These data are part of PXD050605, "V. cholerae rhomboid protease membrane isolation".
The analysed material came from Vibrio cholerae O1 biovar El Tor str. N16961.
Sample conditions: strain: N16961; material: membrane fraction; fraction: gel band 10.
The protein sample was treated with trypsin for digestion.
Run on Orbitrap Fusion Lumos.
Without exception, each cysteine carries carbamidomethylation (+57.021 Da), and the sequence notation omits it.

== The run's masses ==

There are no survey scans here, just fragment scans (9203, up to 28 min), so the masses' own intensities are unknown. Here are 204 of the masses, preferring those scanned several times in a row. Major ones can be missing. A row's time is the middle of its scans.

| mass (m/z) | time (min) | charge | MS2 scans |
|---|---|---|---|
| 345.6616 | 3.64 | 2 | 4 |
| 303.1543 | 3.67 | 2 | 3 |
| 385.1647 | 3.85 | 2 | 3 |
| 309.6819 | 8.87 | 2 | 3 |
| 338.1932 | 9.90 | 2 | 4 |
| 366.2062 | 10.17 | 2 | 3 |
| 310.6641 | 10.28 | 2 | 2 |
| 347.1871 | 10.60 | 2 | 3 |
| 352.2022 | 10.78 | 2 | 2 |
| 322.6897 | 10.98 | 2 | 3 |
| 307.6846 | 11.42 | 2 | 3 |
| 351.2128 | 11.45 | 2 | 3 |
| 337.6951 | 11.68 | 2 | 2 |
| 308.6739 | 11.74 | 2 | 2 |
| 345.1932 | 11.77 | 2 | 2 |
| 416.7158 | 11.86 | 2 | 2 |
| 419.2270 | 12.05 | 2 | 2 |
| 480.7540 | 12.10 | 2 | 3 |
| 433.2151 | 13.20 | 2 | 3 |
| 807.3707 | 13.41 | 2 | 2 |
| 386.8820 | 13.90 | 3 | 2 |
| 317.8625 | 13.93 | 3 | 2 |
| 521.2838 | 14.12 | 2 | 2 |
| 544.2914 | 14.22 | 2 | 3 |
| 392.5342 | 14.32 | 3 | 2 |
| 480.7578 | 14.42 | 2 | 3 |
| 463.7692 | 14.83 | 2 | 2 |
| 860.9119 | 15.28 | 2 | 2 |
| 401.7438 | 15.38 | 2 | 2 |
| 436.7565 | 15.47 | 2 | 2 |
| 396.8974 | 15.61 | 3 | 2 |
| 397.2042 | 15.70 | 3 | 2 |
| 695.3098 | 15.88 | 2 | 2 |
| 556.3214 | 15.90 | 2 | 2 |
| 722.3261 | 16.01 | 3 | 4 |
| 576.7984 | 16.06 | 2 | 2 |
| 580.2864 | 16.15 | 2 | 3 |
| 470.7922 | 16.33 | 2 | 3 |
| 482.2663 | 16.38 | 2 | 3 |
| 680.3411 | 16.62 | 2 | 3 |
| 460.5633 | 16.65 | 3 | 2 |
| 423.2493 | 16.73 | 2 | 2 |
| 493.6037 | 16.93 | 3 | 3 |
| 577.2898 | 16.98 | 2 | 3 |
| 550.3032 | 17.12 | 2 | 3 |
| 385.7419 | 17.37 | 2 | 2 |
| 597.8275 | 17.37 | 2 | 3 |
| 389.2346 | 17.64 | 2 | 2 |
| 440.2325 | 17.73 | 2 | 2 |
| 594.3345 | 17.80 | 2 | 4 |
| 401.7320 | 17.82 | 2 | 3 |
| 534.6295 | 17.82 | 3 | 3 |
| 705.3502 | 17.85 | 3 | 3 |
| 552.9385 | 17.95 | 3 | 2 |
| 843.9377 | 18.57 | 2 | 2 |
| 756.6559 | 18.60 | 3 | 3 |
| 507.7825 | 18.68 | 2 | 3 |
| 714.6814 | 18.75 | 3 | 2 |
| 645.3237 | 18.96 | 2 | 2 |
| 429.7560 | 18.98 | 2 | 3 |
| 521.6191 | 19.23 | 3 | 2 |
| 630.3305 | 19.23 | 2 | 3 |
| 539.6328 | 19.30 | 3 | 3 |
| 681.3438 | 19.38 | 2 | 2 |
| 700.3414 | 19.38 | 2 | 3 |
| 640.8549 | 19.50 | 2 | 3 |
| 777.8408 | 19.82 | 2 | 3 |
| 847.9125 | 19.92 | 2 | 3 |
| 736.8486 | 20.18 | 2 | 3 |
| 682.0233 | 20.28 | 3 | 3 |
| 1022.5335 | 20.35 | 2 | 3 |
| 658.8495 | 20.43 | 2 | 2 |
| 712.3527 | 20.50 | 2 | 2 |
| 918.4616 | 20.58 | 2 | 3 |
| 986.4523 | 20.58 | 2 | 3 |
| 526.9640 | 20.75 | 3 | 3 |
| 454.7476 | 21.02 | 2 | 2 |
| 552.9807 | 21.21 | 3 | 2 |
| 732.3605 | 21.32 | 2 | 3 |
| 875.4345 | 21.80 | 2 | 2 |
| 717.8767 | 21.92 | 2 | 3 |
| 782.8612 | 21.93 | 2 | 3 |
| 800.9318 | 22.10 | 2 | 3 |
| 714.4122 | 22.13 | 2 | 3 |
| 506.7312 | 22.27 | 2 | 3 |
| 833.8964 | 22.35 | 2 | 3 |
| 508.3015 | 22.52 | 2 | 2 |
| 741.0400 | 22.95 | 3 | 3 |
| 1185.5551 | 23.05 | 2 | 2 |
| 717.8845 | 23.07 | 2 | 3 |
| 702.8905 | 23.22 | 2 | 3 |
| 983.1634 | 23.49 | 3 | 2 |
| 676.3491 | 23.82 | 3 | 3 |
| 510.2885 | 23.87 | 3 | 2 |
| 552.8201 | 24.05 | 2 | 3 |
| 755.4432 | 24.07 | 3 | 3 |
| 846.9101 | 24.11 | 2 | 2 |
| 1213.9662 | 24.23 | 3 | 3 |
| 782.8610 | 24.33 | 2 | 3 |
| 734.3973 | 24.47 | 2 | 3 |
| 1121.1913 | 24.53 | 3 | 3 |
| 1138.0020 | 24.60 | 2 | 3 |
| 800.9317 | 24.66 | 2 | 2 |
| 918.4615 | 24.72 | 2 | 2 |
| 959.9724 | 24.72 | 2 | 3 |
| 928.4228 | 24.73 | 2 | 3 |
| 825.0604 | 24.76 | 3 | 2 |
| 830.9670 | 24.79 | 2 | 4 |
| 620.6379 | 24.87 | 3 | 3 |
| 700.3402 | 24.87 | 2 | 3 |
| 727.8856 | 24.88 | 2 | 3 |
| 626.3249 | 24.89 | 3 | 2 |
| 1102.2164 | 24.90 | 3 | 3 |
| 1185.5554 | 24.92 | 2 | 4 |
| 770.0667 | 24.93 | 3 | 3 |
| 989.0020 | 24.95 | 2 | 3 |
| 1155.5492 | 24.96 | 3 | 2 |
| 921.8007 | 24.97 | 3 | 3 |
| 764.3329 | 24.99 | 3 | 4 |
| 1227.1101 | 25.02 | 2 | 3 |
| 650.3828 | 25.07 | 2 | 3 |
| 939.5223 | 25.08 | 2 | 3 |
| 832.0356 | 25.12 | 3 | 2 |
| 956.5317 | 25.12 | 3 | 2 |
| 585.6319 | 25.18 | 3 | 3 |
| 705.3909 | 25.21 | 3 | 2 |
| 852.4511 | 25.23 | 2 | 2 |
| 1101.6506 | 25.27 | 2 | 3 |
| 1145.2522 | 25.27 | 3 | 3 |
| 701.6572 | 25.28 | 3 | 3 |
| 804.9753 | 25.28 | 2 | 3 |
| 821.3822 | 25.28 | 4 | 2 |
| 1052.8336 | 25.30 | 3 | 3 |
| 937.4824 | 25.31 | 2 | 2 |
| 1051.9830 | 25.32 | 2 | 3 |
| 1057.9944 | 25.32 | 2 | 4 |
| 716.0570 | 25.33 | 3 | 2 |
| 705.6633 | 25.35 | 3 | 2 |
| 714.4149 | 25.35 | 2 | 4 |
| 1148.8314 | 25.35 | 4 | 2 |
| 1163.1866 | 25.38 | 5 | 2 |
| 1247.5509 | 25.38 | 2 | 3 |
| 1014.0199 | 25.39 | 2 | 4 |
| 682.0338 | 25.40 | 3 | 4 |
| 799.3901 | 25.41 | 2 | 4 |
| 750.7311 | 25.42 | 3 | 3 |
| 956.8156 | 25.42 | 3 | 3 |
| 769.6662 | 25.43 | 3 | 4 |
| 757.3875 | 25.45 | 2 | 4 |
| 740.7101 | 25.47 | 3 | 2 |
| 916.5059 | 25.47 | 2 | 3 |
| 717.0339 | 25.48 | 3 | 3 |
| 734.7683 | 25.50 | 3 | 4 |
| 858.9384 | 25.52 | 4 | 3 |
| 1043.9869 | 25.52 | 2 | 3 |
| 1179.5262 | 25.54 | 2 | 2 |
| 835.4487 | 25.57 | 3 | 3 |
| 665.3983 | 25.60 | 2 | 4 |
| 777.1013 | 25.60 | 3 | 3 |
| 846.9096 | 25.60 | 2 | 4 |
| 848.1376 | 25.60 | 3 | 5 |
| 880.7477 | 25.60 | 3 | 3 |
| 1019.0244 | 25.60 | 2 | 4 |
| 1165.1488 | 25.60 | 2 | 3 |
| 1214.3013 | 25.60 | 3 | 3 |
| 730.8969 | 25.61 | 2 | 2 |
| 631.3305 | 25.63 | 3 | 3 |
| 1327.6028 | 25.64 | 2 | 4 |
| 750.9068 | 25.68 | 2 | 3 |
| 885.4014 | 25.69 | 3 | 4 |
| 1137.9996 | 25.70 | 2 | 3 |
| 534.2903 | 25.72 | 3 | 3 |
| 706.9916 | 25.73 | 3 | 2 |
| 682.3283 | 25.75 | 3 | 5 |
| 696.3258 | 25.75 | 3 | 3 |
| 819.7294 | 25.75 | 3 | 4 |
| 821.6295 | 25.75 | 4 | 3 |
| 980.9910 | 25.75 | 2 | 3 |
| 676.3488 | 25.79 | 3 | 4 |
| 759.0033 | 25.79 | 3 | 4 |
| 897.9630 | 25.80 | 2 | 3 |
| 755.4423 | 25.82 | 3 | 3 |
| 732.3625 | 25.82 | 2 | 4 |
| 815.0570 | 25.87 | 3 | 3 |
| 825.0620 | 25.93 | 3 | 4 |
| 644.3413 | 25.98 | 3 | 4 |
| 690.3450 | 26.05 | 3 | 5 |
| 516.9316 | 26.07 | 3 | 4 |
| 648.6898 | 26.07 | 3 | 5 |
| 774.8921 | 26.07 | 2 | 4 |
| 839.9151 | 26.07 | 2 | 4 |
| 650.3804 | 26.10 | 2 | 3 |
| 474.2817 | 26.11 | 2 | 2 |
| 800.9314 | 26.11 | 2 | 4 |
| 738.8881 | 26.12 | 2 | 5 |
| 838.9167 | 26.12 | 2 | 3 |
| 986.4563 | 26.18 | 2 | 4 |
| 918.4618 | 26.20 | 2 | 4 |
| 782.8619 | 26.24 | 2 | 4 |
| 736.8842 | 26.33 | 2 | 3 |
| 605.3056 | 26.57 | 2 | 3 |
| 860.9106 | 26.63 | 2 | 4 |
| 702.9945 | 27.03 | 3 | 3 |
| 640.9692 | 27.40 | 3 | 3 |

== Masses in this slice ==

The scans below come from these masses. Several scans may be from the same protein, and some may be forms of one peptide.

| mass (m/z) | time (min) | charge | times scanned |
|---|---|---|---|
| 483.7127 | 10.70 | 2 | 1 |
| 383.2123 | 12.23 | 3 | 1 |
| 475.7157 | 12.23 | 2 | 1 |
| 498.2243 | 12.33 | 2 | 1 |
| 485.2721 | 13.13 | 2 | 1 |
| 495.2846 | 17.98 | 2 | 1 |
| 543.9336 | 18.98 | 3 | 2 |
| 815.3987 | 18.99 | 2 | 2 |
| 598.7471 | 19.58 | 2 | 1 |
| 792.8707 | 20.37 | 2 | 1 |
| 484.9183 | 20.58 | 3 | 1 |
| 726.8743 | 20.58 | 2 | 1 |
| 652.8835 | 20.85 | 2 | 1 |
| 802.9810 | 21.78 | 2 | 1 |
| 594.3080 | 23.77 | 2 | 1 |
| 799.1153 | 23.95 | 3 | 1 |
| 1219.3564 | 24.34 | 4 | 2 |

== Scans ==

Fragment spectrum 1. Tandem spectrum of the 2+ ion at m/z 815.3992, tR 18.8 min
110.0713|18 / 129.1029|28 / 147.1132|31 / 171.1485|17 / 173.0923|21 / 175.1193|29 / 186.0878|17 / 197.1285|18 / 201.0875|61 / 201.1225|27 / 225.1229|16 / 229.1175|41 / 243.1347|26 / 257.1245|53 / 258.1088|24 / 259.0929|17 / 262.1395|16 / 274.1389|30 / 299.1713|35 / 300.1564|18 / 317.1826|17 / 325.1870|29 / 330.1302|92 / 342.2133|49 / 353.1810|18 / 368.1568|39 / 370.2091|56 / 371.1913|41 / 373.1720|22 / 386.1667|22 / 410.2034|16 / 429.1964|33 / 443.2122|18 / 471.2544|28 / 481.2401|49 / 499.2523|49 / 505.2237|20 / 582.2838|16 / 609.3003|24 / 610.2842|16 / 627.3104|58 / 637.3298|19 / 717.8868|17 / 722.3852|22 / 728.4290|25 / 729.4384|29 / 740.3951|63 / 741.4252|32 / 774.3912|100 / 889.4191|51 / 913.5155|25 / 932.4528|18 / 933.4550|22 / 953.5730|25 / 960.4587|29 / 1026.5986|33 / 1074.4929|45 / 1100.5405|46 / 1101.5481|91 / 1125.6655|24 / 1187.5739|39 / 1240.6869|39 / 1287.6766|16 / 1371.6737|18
Fragment annotation: 175.1193 = y(1); 637.3298 = y(5); 774.3912 = y(6); 889.4191 = y(7); 960.4587 = y(8); 1074.4929 = y(9); 1187.5739 = y(10); 201.0875 = b(2); 330.1302 = b(3); 443.2122 = b(4); 173.0923 = a(2); 299.1713 = LNA internal; 300.1564 = GLE internal; 110.0713 = imm(H)
Best hit: AEEILNADHYGLER - very strong, 99%
Probable co-eluting peptide: LRVSVADTALVDQDK (2+, m/z 815.45): 147.1132 = y(1); 262.1395 = y(2); 505.2237 = y(4); 741.4252 = b(7); 913.5155 = b(9); 1026.5986 = b(10); 1125.6655 = b(11); 1240.6869 = b(12)

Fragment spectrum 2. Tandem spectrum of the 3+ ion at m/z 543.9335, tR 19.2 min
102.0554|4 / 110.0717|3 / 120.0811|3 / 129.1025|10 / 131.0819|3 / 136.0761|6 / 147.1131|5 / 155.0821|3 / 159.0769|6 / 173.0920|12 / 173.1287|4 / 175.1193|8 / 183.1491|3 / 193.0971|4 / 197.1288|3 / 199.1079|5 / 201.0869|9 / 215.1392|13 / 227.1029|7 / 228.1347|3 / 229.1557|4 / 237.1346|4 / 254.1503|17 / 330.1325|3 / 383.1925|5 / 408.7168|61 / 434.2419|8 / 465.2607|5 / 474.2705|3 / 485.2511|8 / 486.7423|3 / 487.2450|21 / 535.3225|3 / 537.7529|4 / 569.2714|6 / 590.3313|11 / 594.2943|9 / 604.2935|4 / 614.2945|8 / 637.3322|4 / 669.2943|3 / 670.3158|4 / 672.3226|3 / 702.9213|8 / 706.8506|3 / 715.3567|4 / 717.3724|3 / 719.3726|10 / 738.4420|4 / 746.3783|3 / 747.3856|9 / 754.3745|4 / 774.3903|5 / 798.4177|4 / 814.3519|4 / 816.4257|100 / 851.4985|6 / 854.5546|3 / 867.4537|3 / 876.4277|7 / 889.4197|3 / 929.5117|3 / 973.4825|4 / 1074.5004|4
The same neutral mass as scan 1, in a different charge state and at about the same time. Shared peaks include that scan's b(2), b(3), y(1), y(5), y(6), y(7) and y(9).
Fragment annotation: 175.1193 = y(1); 474.2705 = y(4); 637.3322 = y(5); 774.3903 = y(6); 889.4197 = y(7); 1074.5004 = y(9); 537.7529 = y(9)^2; 594.2943 = y(10)^2; 715.3567 = y(12)^2; 201.0869 = b(2); 330.1325 = b(3); 706.8506 = y(12)-NH3^2; 173.0920 = a(2); 102.0554 = imm(E); 110.0717 = imm(H); 136.0761 = imm(Y)
Best hit: AEEILNADHYGLER - very strong, 99%
Probable co-eluting peptide: ASIPEGVWTK (2+, m/z 544.29): 147.1131 = y(1); 159.0769 = b(2); 434.2419 = y(3); 590.3313 = y(5); 719.3726 = y(6); 816.4257 = y(7); 929.5117 = y(8)

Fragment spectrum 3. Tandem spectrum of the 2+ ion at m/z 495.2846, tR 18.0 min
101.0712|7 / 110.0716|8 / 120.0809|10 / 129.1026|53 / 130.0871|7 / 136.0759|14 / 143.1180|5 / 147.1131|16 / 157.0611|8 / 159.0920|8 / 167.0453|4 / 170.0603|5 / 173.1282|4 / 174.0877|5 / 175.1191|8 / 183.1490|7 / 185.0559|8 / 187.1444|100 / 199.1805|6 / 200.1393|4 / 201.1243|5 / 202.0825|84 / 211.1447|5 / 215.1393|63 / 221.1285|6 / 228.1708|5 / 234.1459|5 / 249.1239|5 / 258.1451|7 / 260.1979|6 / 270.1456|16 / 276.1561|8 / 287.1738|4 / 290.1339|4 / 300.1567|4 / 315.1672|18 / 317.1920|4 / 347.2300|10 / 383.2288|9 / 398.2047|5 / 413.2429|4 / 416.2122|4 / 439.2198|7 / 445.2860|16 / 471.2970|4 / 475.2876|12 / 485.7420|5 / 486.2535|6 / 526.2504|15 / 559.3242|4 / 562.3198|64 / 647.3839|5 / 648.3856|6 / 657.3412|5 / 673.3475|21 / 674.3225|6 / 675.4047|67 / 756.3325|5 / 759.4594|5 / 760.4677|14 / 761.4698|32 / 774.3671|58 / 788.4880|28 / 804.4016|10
Fragment annotation: 147.1131 = y(1); 260.1979 = y(2); 347.2300 = y(3); 475.2876 = y(5); 562.3198 = y(6); 675.4047 = y(7); 788.4880 = y(8); 202.0825 = b(2); 315.1672 = b(3); 129.1026 = y(1)-H2O; 130.0871 = y(1)-NH3; 185.0559 = b(2)-NH3; 174.0877 = a(2); 287.1738 = a(3); 258.1451 = LSG internal
Best hit: SNILSGASLK - very strong, 99%

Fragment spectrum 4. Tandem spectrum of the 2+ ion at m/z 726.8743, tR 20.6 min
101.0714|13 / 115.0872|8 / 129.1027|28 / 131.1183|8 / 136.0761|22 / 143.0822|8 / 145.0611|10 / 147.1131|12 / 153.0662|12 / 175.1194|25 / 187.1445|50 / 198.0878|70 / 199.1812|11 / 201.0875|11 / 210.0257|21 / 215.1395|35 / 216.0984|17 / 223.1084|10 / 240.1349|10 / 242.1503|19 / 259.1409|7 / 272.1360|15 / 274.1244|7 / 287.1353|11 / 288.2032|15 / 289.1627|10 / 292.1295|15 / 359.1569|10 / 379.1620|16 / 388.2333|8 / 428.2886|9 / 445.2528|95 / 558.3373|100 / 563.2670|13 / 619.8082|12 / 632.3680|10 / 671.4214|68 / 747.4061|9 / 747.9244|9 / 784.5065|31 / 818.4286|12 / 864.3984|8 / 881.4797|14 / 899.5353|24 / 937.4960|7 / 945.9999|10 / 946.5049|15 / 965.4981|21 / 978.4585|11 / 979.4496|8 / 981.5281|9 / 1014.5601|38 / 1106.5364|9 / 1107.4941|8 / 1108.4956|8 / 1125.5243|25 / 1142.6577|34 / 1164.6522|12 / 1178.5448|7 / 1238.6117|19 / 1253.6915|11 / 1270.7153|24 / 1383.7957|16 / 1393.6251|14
Fragment annotation: 147.1131 = y(1); 632.3680 = y(5); 818.4286 = y(7); 965.4981 = y(8); 1125.5243 = y(9); 563.2670 = y(9)^2; 1238.6117 = y(10); 619.8082 = y(10)^2; 215.1395 = b(2); 129.1027 = y(1)-H2O; 1108.4956 = y(9)-NH3; 187.1445 = a(2)
Best hit: TIICFADKELDK - very strong, 99%

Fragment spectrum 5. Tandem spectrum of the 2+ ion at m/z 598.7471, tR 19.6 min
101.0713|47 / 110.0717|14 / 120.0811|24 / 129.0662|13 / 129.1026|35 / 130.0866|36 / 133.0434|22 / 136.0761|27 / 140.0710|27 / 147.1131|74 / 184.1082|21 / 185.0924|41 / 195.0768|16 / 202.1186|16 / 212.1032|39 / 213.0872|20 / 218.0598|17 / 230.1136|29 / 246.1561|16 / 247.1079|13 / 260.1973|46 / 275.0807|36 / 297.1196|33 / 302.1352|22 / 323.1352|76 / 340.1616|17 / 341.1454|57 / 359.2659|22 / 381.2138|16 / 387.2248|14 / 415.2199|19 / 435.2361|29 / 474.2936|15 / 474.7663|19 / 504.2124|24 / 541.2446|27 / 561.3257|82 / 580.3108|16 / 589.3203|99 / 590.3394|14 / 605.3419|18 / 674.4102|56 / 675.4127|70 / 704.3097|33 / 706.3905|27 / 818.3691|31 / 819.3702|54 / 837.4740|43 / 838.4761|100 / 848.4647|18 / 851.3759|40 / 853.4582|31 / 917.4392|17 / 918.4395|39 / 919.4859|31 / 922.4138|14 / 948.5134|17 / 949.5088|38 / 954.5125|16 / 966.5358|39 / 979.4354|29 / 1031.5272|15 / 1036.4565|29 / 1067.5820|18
Fragment annotation: 147.1131 = y(1); 381.2138 = y(3); 541.2446 = y(4); 704.3097 = y(5); 851.3759 = y(6); 922.4138 = y(7); 979.4354 = y(8); 1036.4565 = y(9); 218.0598 = b(2); 275.0807 = b(3); 129.1026 = y(1)-H2O; 130.0866 = y(1)-NH3; 133.0434 = a(1); 120.0811 = imm(F); 136.0761 = imm(Y)
Best hit: CGGAFYCSFK - very strong, 99%
Probable co-eluting peptide: GASEFTGIPYR (2+, m/z 599.30): 129.0662 = b(2); 435.2361 = y(3); 605.3419 = y(5); 706.3905 = y(6); 853.4582 = y(7)

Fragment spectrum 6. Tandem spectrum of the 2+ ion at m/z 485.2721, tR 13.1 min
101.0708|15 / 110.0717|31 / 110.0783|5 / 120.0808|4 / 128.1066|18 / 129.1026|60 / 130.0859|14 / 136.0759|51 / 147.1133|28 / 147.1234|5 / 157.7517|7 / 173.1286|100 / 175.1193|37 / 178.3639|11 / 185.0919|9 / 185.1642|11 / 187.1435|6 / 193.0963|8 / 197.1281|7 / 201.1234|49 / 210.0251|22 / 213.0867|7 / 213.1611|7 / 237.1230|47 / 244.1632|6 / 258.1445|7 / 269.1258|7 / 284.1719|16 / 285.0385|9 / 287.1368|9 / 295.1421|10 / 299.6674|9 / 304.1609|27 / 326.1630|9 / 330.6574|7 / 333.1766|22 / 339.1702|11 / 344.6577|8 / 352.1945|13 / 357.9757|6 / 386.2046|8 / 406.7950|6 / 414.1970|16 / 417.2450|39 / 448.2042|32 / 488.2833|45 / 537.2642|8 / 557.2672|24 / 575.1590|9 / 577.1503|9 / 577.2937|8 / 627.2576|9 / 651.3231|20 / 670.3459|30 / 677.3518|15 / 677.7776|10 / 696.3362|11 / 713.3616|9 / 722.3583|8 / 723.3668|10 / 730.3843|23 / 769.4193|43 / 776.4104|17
Fragment annotation: 147.1133 = y(1); 284.1719 = y(2); 557.2672 = y(5); 670.3459 = y(6); 769.4193 = y(7); 201.1234 = b(2); 129.1026 = y(1)-H2O; 130.0859 = y(1)-NH3; 173.1286 = a(2); 110.0717 = imm(H)
Best hit: SIVLSADHK - very strong, 99%

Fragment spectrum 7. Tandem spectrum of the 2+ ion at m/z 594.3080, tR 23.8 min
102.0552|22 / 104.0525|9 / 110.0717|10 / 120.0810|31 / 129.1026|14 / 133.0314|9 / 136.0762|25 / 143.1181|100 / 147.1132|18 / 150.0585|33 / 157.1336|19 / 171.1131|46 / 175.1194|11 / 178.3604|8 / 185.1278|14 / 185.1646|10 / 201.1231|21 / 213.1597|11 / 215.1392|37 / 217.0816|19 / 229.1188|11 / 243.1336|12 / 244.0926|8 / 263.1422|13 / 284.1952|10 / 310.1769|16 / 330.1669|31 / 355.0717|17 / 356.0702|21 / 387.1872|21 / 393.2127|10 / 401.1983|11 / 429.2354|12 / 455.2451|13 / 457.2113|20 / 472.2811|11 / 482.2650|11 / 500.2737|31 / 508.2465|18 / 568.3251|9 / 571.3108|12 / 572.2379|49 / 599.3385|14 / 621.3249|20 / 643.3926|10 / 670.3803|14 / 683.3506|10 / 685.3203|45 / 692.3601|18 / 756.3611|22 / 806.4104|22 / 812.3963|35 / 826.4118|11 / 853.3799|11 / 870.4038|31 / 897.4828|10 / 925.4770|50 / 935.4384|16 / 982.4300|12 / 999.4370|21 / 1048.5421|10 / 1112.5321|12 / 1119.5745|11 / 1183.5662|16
Fragment annotation: 150.0585 = y(1); 263.1422 = y(2); 455.2451 = b(4); 568.3251 = b(5); 683.3506 = b(6); 812.3963 = b(7); 925.4770 = b(8); 897.4828 = a(8); 102.0552 = imm(E); 104.0525 = imm(M); 110.0717 = imm(H); 120.0810 = imm(F)
Best hit: VFAHLDELLM - very strong, 99%

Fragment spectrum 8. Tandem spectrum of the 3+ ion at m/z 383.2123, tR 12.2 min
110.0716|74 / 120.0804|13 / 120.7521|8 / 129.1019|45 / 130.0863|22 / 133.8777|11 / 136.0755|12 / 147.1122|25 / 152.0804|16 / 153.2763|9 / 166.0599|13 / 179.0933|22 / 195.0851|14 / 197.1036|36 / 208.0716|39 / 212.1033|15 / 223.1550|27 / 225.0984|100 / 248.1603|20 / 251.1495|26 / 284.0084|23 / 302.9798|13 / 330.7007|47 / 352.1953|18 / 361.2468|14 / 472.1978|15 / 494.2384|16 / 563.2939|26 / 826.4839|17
Fragment annotation: 147.1122 = y(1); 248.1603 = y(2); 361.2468 = y(3); 826.4839 = y(7); 225.0984 = b(2); 129.1019 = y(1)-H2O; 130.0863 = y(1)-NH3; 197.1036 = a(2); 212.1033 = PN internal; 223.1550 = LH-CO internal; 251.1495 = LH internal; 352.1953 = TLH internal; 563.2939 = PNTLH internal; 110.0716 = imm(H)
Best hit: SHPNTLHITK - very strong, 99%

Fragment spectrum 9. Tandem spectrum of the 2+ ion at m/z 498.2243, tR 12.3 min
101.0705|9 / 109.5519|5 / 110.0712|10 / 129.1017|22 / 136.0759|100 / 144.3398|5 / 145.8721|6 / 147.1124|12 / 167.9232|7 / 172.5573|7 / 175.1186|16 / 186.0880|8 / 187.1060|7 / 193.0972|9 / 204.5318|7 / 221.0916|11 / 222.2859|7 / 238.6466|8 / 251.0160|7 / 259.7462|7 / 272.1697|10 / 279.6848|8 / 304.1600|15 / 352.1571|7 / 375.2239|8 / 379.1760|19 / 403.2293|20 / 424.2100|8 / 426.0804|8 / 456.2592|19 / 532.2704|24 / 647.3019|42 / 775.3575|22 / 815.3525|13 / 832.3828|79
Fragment annotation: 175.1186 = y(1); 304.1600 = y(2); 403.2293 = y(3); 532.2704 = y(4); 647.3019 = y(5); 775.3575 = y(6); 832.3828 = y(7); 221.0916 = b(2); 379.1760 = y(6)-H2O^2; 815.3525 = y(7)-NH3; 193.0972 = a(2); 186.0880 = GQ internal; 101.0705 = imm(Q); 136.0759 = imm(Y)
Best hit: YGQDEVER - very strong, 99%

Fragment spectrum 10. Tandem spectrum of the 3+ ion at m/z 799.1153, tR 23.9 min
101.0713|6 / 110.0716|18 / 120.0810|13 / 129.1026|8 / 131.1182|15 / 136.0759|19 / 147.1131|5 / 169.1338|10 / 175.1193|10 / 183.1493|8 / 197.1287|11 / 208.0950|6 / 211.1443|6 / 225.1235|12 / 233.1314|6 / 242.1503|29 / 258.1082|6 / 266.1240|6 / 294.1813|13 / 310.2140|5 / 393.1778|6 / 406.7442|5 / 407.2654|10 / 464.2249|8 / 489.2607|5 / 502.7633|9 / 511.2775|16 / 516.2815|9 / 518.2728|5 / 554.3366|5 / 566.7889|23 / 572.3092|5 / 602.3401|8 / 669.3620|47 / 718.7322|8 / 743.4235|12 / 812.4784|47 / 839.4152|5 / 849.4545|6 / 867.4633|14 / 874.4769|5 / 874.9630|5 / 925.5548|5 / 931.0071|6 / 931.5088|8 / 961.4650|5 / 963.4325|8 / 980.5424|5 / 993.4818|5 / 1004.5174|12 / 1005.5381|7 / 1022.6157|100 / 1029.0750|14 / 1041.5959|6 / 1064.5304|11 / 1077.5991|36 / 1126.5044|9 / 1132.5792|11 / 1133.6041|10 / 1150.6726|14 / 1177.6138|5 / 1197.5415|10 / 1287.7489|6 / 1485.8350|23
Fragment annotation: 175.1193 = y(1); 489.2607 = y(3); 602.3401 = y(4); 812.4784 = y(6); 406.7442 = y(6)^2; 925.5548 = y(7); 1022.6157 = y(8); 1150.6726 = y(9); 1287.7489 = y(10); 1485.8350 = y(12); 743.4235 = y(12)^2; 874.4769 = y(14)^2; 931.0071 = y(15)^2; 980.5424 = y(16)^2; 1029.0750 = y(17)^2; 1077.5991 = y(18)^2; 718.7322 = y(18)^3; 242.1503 = b(2); 225.1235 = b(2)-NH3; 169.1338 = PV-CO internal; 183.1493 = PL-CO internal; 197.1287 = PV internal; 211.1443 = PL internal; 266.1240 = HQ internal; 294.1813 = PPV internal; 310.2140 = PVI internal; 407.2654 = PPVI internal; 464.2249 = PTHQ internal; 554.3366 = PPVIF internal; 572.3092 = PVIFD internal; 669.3620 = PPVIFD internal; 101.0713 = imm(Q); 110.0716 = imm(H); 120.0810 = imm(F); 931.5088 = y(15)^2 iso1
Best hit: IQPPVIFDPTHQPLPILQWR - very strong, 99%

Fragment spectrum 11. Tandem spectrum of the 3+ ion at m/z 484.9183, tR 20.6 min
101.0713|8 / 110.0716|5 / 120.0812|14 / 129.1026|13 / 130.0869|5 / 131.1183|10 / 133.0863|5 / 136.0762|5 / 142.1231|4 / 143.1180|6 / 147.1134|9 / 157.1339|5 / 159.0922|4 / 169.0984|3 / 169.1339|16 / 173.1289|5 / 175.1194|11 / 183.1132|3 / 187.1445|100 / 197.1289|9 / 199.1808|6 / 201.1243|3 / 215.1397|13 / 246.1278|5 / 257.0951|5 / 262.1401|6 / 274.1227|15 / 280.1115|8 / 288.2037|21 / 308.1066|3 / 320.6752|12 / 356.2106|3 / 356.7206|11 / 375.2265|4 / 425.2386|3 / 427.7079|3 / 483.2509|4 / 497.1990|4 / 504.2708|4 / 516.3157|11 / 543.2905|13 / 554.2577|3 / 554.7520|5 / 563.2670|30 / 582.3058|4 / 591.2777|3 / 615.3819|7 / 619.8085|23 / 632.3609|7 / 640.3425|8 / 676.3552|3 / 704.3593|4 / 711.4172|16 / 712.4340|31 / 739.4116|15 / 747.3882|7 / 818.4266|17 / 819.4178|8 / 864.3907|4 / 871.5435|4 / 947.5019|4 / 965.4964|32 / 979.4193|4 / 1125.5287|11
Same neutral mass as scan 4, at another charge and at about the same time. Shared peaks include scan 4's b(2), y(1), y(5), y(7), y(8), y(9), y(9)^2 and y(10)^2.
Fragment annotation: 147.1134 = y(1); 262.1401 = y(2); 375.2265 = y(3); 504.2708 = y(4); 632.3609 = y(5); 747.3882 = y(6); 818.4266 = y(7); 965.4964 = y(8); 483.2509 = y(8)^2; 1125.5287 = y(9); 563.2670 = y(9)^2; 619.8085 = y(10)^2; 676.3552 = y(11)^2; 215.1397 = b(2); 129.1026 = y(1)-H2O; 130.0869 = y(1)-NH3; 554.2577 = y(9)-H2O^2; 554.7520 = y(9)-NH3^2; 197.1289 = b(2)-H2O; 187.1445 = a(2); 246.1278 = IC-CO internal; 274.1227 = IC internal; 280.1115 = CF-CO internal; 308.1066 = CF internal; 120.0812 = imm(F)
Best hit: TIICFADKELDK - very strong, 99%

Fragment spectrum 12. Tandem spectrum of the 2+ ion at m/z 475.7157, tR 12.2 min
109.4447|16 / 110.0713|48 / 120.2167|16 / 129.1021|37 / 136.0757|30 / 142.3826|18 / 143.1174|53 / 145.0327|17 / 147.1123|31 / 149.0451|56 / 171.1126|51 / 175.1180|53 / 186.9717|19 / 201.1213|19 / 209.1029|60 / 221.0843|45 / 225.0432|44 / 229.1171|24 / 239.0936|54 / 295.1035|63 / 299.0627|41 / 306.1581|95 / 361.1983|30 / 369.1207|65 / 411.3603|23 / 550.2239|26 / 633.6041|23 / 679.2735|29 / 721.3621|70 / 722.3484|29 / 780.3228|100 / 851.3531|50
Fragment annotation: 175.1180 = y(1); 306.1581 = y(2); 550.2239 = y(4); 679.2735 = y(5); 780.3228 = y(6); 851.3531 = y(7); 171.1126 = b(2); 143.1174 = a(2)
Best hit: VATEEDMR - very strong, 99%

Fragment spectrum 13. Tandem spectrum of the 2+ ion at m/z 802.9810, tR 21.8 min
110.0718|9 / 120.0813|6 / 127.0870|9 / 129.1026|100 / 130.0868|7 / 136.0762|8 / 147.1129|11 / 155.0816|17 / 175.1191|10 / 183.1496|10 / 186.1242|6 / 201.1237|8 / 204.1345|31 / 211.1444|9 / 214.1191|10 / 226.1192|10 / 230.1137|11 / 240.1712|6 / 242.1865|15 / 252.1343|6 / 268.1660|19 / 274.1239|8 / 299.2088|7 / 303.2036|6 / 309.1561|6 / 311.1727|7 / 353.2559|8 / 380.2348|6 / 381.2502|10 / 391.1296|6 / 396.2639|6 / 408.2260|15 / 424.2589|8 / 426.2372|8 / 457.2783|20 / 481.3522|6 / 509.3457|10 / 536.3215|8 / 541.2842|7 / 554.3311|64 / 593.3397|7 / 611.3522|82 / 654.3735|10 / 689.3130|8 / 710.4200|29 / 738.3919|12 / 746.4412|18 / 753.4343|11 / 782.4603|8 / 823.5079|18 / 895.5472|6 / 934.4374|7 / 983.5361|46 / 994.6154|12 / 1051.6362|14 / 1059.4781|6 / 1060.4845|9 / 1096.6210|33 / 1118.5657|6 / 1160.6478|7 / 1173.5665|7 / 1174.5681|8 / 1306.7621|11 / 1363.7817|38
Fragment annotation: 147.1129 = y(1); 204.1345 = y(2); 303.2036 = y(3); 457.2783 = y(5); 554.3311 = y(6); 611.3522 = y(7); 710.4200 = y(8); 823.5079 = y(9); 983.5361 = y(10); 1096.6210 = y(11); 1306.7621 = y(13); 1363.7817 = y(14); 746.4412 = y(15)^2; 242.1865 = b(2); 299.2088 = b(3); 396.2639 = b(4); 509.3457 = b(5); 782.4603 = b(7); 895.5472 = b(8); 994.6154 = b(9); 1051.6362 = b(10); 129.1026 = y(1)-H2O; 130.0868 = y(1)-NH3; 186.1242 = y(2)-H2O; 481.3522 = a(5); 127.0870 = GP-CO internal; 155.0816 = GP internal; 183.1496 = PI-CO internal; 211.1444 = PI internal; 214.1191 = GVG internal; 252.1343 = GPP internal; 268.1660 = GPI internal; 274.1239 = LC internal; 309.1561 = GPPG internal; 311.1727 = PGVG internal; 381.2502 = GPIL internal; 408.2260 = PPGVG internal
Best hit: LKGPILCLVGPPGVGK - very strong, 99%

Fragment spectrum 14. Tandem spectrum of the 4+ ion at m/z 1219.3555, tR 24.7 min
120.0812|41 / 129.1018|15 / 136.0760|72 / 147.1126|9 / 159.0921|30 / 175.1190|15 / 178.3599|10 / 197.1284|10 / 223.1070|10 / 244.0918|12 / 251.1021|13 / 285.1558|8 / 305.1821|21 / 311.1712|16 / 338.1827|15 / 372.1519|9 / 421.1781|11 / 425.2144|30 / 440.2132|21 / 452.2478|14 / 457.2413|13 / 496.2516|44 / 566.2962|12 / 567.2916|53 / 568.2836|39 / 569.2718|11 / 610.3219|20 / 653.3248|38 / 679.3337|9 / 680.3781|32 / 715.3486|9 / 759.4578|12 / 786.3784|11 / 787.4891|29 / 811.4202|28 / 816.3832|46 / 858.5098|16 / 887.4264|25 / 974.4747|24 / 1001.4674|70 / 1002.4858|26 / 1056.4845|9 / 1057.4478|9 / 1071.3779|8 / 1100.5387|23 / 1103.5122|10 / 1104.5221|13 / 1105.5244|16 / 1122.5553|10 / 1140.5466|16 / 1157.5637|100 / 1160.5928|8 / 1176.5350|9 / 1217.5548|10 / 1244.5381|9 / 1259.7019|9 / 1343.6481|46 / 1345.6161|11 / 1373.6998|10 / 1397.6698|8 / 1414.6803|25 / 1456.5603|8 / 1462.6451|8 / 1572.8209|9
Fragment annotation: nothing assigned
Best hit: no reliable match

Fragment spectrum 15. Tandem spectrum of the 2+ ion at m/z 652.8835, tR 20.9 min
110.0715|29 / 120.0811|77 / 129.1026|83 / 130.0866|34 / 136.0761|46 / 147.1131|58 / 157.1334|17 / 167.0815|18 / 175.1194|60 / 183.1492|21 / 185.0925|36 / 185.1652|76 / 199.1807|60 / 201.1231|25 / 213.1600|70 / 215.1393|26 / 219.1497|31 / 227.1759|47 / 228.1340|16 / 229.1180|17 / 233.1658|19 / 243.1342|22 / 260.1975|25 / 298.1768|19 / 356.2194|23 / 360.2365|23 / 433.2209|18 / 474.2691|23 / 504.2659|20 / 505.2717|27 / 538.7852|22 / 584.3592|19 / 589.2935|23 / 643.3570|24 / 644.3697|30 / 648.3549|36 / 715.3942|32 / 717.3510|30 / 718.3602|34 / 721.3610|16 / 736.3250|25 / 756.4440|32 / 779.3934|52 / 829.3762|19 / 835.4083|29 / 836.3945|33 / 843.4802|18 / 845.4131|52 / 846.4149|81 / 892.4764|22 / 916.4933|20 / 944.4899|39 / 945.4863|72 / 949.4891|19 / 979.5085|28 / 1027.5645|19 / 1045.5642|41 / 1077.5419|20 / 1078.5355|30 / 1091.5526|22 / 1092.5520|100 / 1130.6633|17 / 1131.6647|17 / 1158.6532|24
Fragment annotation: 147.1131 = y(1); 260.1975 = y(2); 433.2209 = b(3); 643.3570 = b(5); 756.4440 = b(6); 843.4802 = b(7); 1045.5642 = b(9); 1158.6532 = b(10); 129.1026 = y(1)-H2O; 130.0866 = y(1)-NH3; 1027.5645 = b(9)-H2O; 1130.6633 = a(10); 644.3697 = precursor-NH3^2; 120.0811 = imm(F); 1131.6647 = a(10) iso1
Best hit: RFEPLLSTTLK - strong, 90%

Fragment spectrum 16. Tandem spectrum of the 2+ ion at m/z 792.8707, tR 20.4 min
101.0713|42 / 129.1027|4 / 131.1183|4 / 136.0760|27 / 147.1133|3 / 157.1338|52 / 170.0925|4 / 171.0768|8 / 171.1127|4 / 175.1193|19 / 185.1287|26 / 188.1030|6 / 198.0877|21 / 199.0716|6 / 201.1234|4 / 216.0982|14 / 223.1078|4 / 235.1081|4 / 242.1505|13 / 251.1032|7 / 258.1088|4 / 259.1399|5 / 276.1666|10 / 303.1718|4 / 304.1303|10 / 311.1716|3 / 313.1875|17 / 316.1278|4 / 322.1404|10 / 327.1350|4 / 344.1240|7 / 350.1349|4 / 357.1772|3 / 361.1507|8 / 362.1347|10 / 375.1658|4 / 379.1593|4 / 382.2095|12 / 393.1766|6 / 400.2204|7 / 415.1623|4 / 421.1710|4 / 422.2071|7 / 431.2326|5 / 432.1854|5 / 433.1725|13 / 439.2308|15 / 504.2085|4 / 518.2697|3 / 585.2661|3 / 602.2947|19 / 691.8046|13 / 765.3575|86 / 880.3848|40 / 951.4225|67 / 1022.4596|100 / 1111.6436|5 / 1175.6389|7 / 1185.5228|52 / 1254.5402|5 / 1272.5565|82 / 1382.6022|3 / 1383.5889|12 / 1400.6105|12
Fragment annotation: 175.1193 = y(1); 276.1666 = y(2); 439.2308 = y(3); 602.2947 = y(4); 765.3575 = y(5); 880.3848 = y(6); 951.4225 = y(7); 1022.4596 = y(8); 1185.5228 = y(9); 1272.5565 = y(10); 1400.6105 = y(11); 185.1287 = b(2); 313.1875 = b(3); 400.2204 = b(4); 259.1399 = y(2)-NH3; 422.2071 = y(3)-NH3; 585.2661 = y(4)-NH3; 432.1854 = y(6)-NH3^2; 1254.5402 = y(10)-H2O; 1382.6022 = y(11)-H2O; 1383.5889 = y(11)-NH3; 691.8046 = y(11)-H2O^2; 382.2095 = b(4)-H2O; 157.1338 = a(2); 188.1030 = QS-CO internal; 198.0877 = QS-H2O internal; 216.0982 = QS internal; 223.1078 = SY-CO internal; 235.1081 = YA internal; 242.1505 = LQ internal; 251.1032 = SY internal; 258.1088 = AAD internal; 304.1303 = SYA-H2O internal; 322.1404 = SYA internal; 327.1350 = YY internal; 350.1349 = ADY internal; 361.1507 = QSY-H2O internal; 379.1593 = QSY internal; 393.1766 = SYAA internal; 421.1710 = YAAD internal; 101.0713 = imm(Q); 136.0760 = imm(Y)
Best hit: ALQSYAADYYYTR - very strong, 99%

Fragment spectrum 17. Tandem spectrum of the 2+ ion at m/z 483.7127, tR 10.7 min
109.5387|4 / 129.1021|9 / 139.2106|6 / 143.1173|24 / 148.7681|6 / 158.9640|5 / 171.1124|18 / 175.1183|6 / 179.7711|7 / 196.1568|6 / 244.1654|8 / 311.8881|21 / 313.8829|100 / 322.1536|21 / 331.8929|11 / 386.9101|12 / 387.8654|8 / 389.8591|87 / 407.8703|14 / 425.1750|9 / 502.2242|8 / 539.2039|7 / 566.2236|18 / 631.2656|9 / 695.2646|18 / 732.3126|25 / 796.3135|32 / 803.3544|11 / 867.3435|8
Compared with scan 12, this peptide measures about 15.99 Da heavier. Recurring here: that scan's b(2) and y(1). Shifted by that mass: scan 12's y(2) to 322.1536, y(4) to 566.2236, y(5) to 695.2646, y(6) to 796.3135, y(7) to 867.3435.
Fragment annotation: 175.1183 = y(1); 322.1536 = y(2); 566.2236 = y(4); 695.2646 = y(5); 796.3135 = y(6); 867.3435 = y(7); 171.1124 = b(2); 502.2242 = y(4)-CH4SO; 631.2656 = y(5)-CH4SO; 732.3126 = y(6)-CH4SO; 803.3544 = y(7)-CH4SO; 425.1750 = y(7)-H2O^2; 143.1173 = a(2); 244.1654 = a(3)
Best hit: VATEEDM[Oxidation]R - very strong, 99%

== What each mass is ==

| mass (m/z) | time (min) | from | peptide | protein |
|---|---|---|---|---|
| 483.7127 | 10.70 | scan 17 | VATEEDM[Oxidation]R | CheC-like protein domain-containing protein (Q9KT22) |
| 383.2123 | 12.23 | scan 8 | SHPNTLHITK | Agglutination protein (Q9KSS3) |
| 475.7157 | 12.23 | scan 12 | VATEEDMR | CheC-like protein domain-containing protein (Q9KT22) |
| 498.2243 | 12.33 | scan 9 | YGQDEVER | Tellurite resistance protein-related protein (Q9KTS5) |
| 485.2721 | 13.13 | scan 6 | SIVLSADHK | CheC-like protein domain-containing protein (Q9KT22) |
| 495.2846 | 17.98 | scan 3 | SNILSGASLK | CheC-like protein domain-containing protein (Q9KT22) |
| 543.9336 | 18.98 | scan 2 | AEEILNADHYGLER | lon |
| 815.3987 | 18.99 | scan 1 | AEEILNADHYGLER | lon |
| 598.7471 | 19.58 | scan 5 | CGGAFYCSFK | Tellurite resistance protein-related protein (Q9KTS5) |
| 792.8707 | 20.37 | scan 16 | ALQSYAADYYYTR | CheC-like protein domain-containing protein (Q9KT22) |
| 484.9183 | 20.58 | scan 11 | TIICFADKELDK | CheC-like protein domain-containing protein (Q9KT22) |
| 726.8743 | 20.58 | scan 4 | TIICFADKELDK | CheC-like protein domain-containing protein (Q9KT22) |
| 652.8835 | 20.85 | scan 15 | RFEPLLSTTLK | Agglutination protein (Q9KSS3) |
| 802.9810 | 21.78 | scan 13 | LKGPILCLVGPPGVGK | lon |
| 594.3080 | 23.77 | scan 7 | VFAHLDELLM | CheC-like protein domain-containing protein (Q9KT22) |
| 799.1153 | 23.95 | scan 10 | IQPPVIFDPTHQPLPILQWR | CheC-like protein domain-containing protein (Q9KT22) |
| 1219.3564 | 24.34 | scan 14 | unlabelled | - |

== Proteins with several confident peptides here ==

- Scans 1, 2 and 13: 2 peptides of Lon protease (lon, Q9KQS8). These scans cover residues 315-328 and 346-361 of its 786 residues.
- Scans 3, 4, 6, 7, 10, 11, 12, 16 and 17: 7 peptides of CheC-like protein domain-containing protein (VC_1083, Q9KT22). These scans cover residues 2-10, 45-65, 113-122, 134-153 and 173-194 of its 194 residues.
- Scans 5 and 9: 2 peptides of Tellurite resistance protein-related protein (VC_0813, Q9KTS5). These scans cover residues 125-142 of its 192 residues.
- Scans 8 and 15: 2 peptides of Agglutination protein (VC_1183, Q9KSS3). These scans cover residues 5-14 and 79-89 of its 219 residues.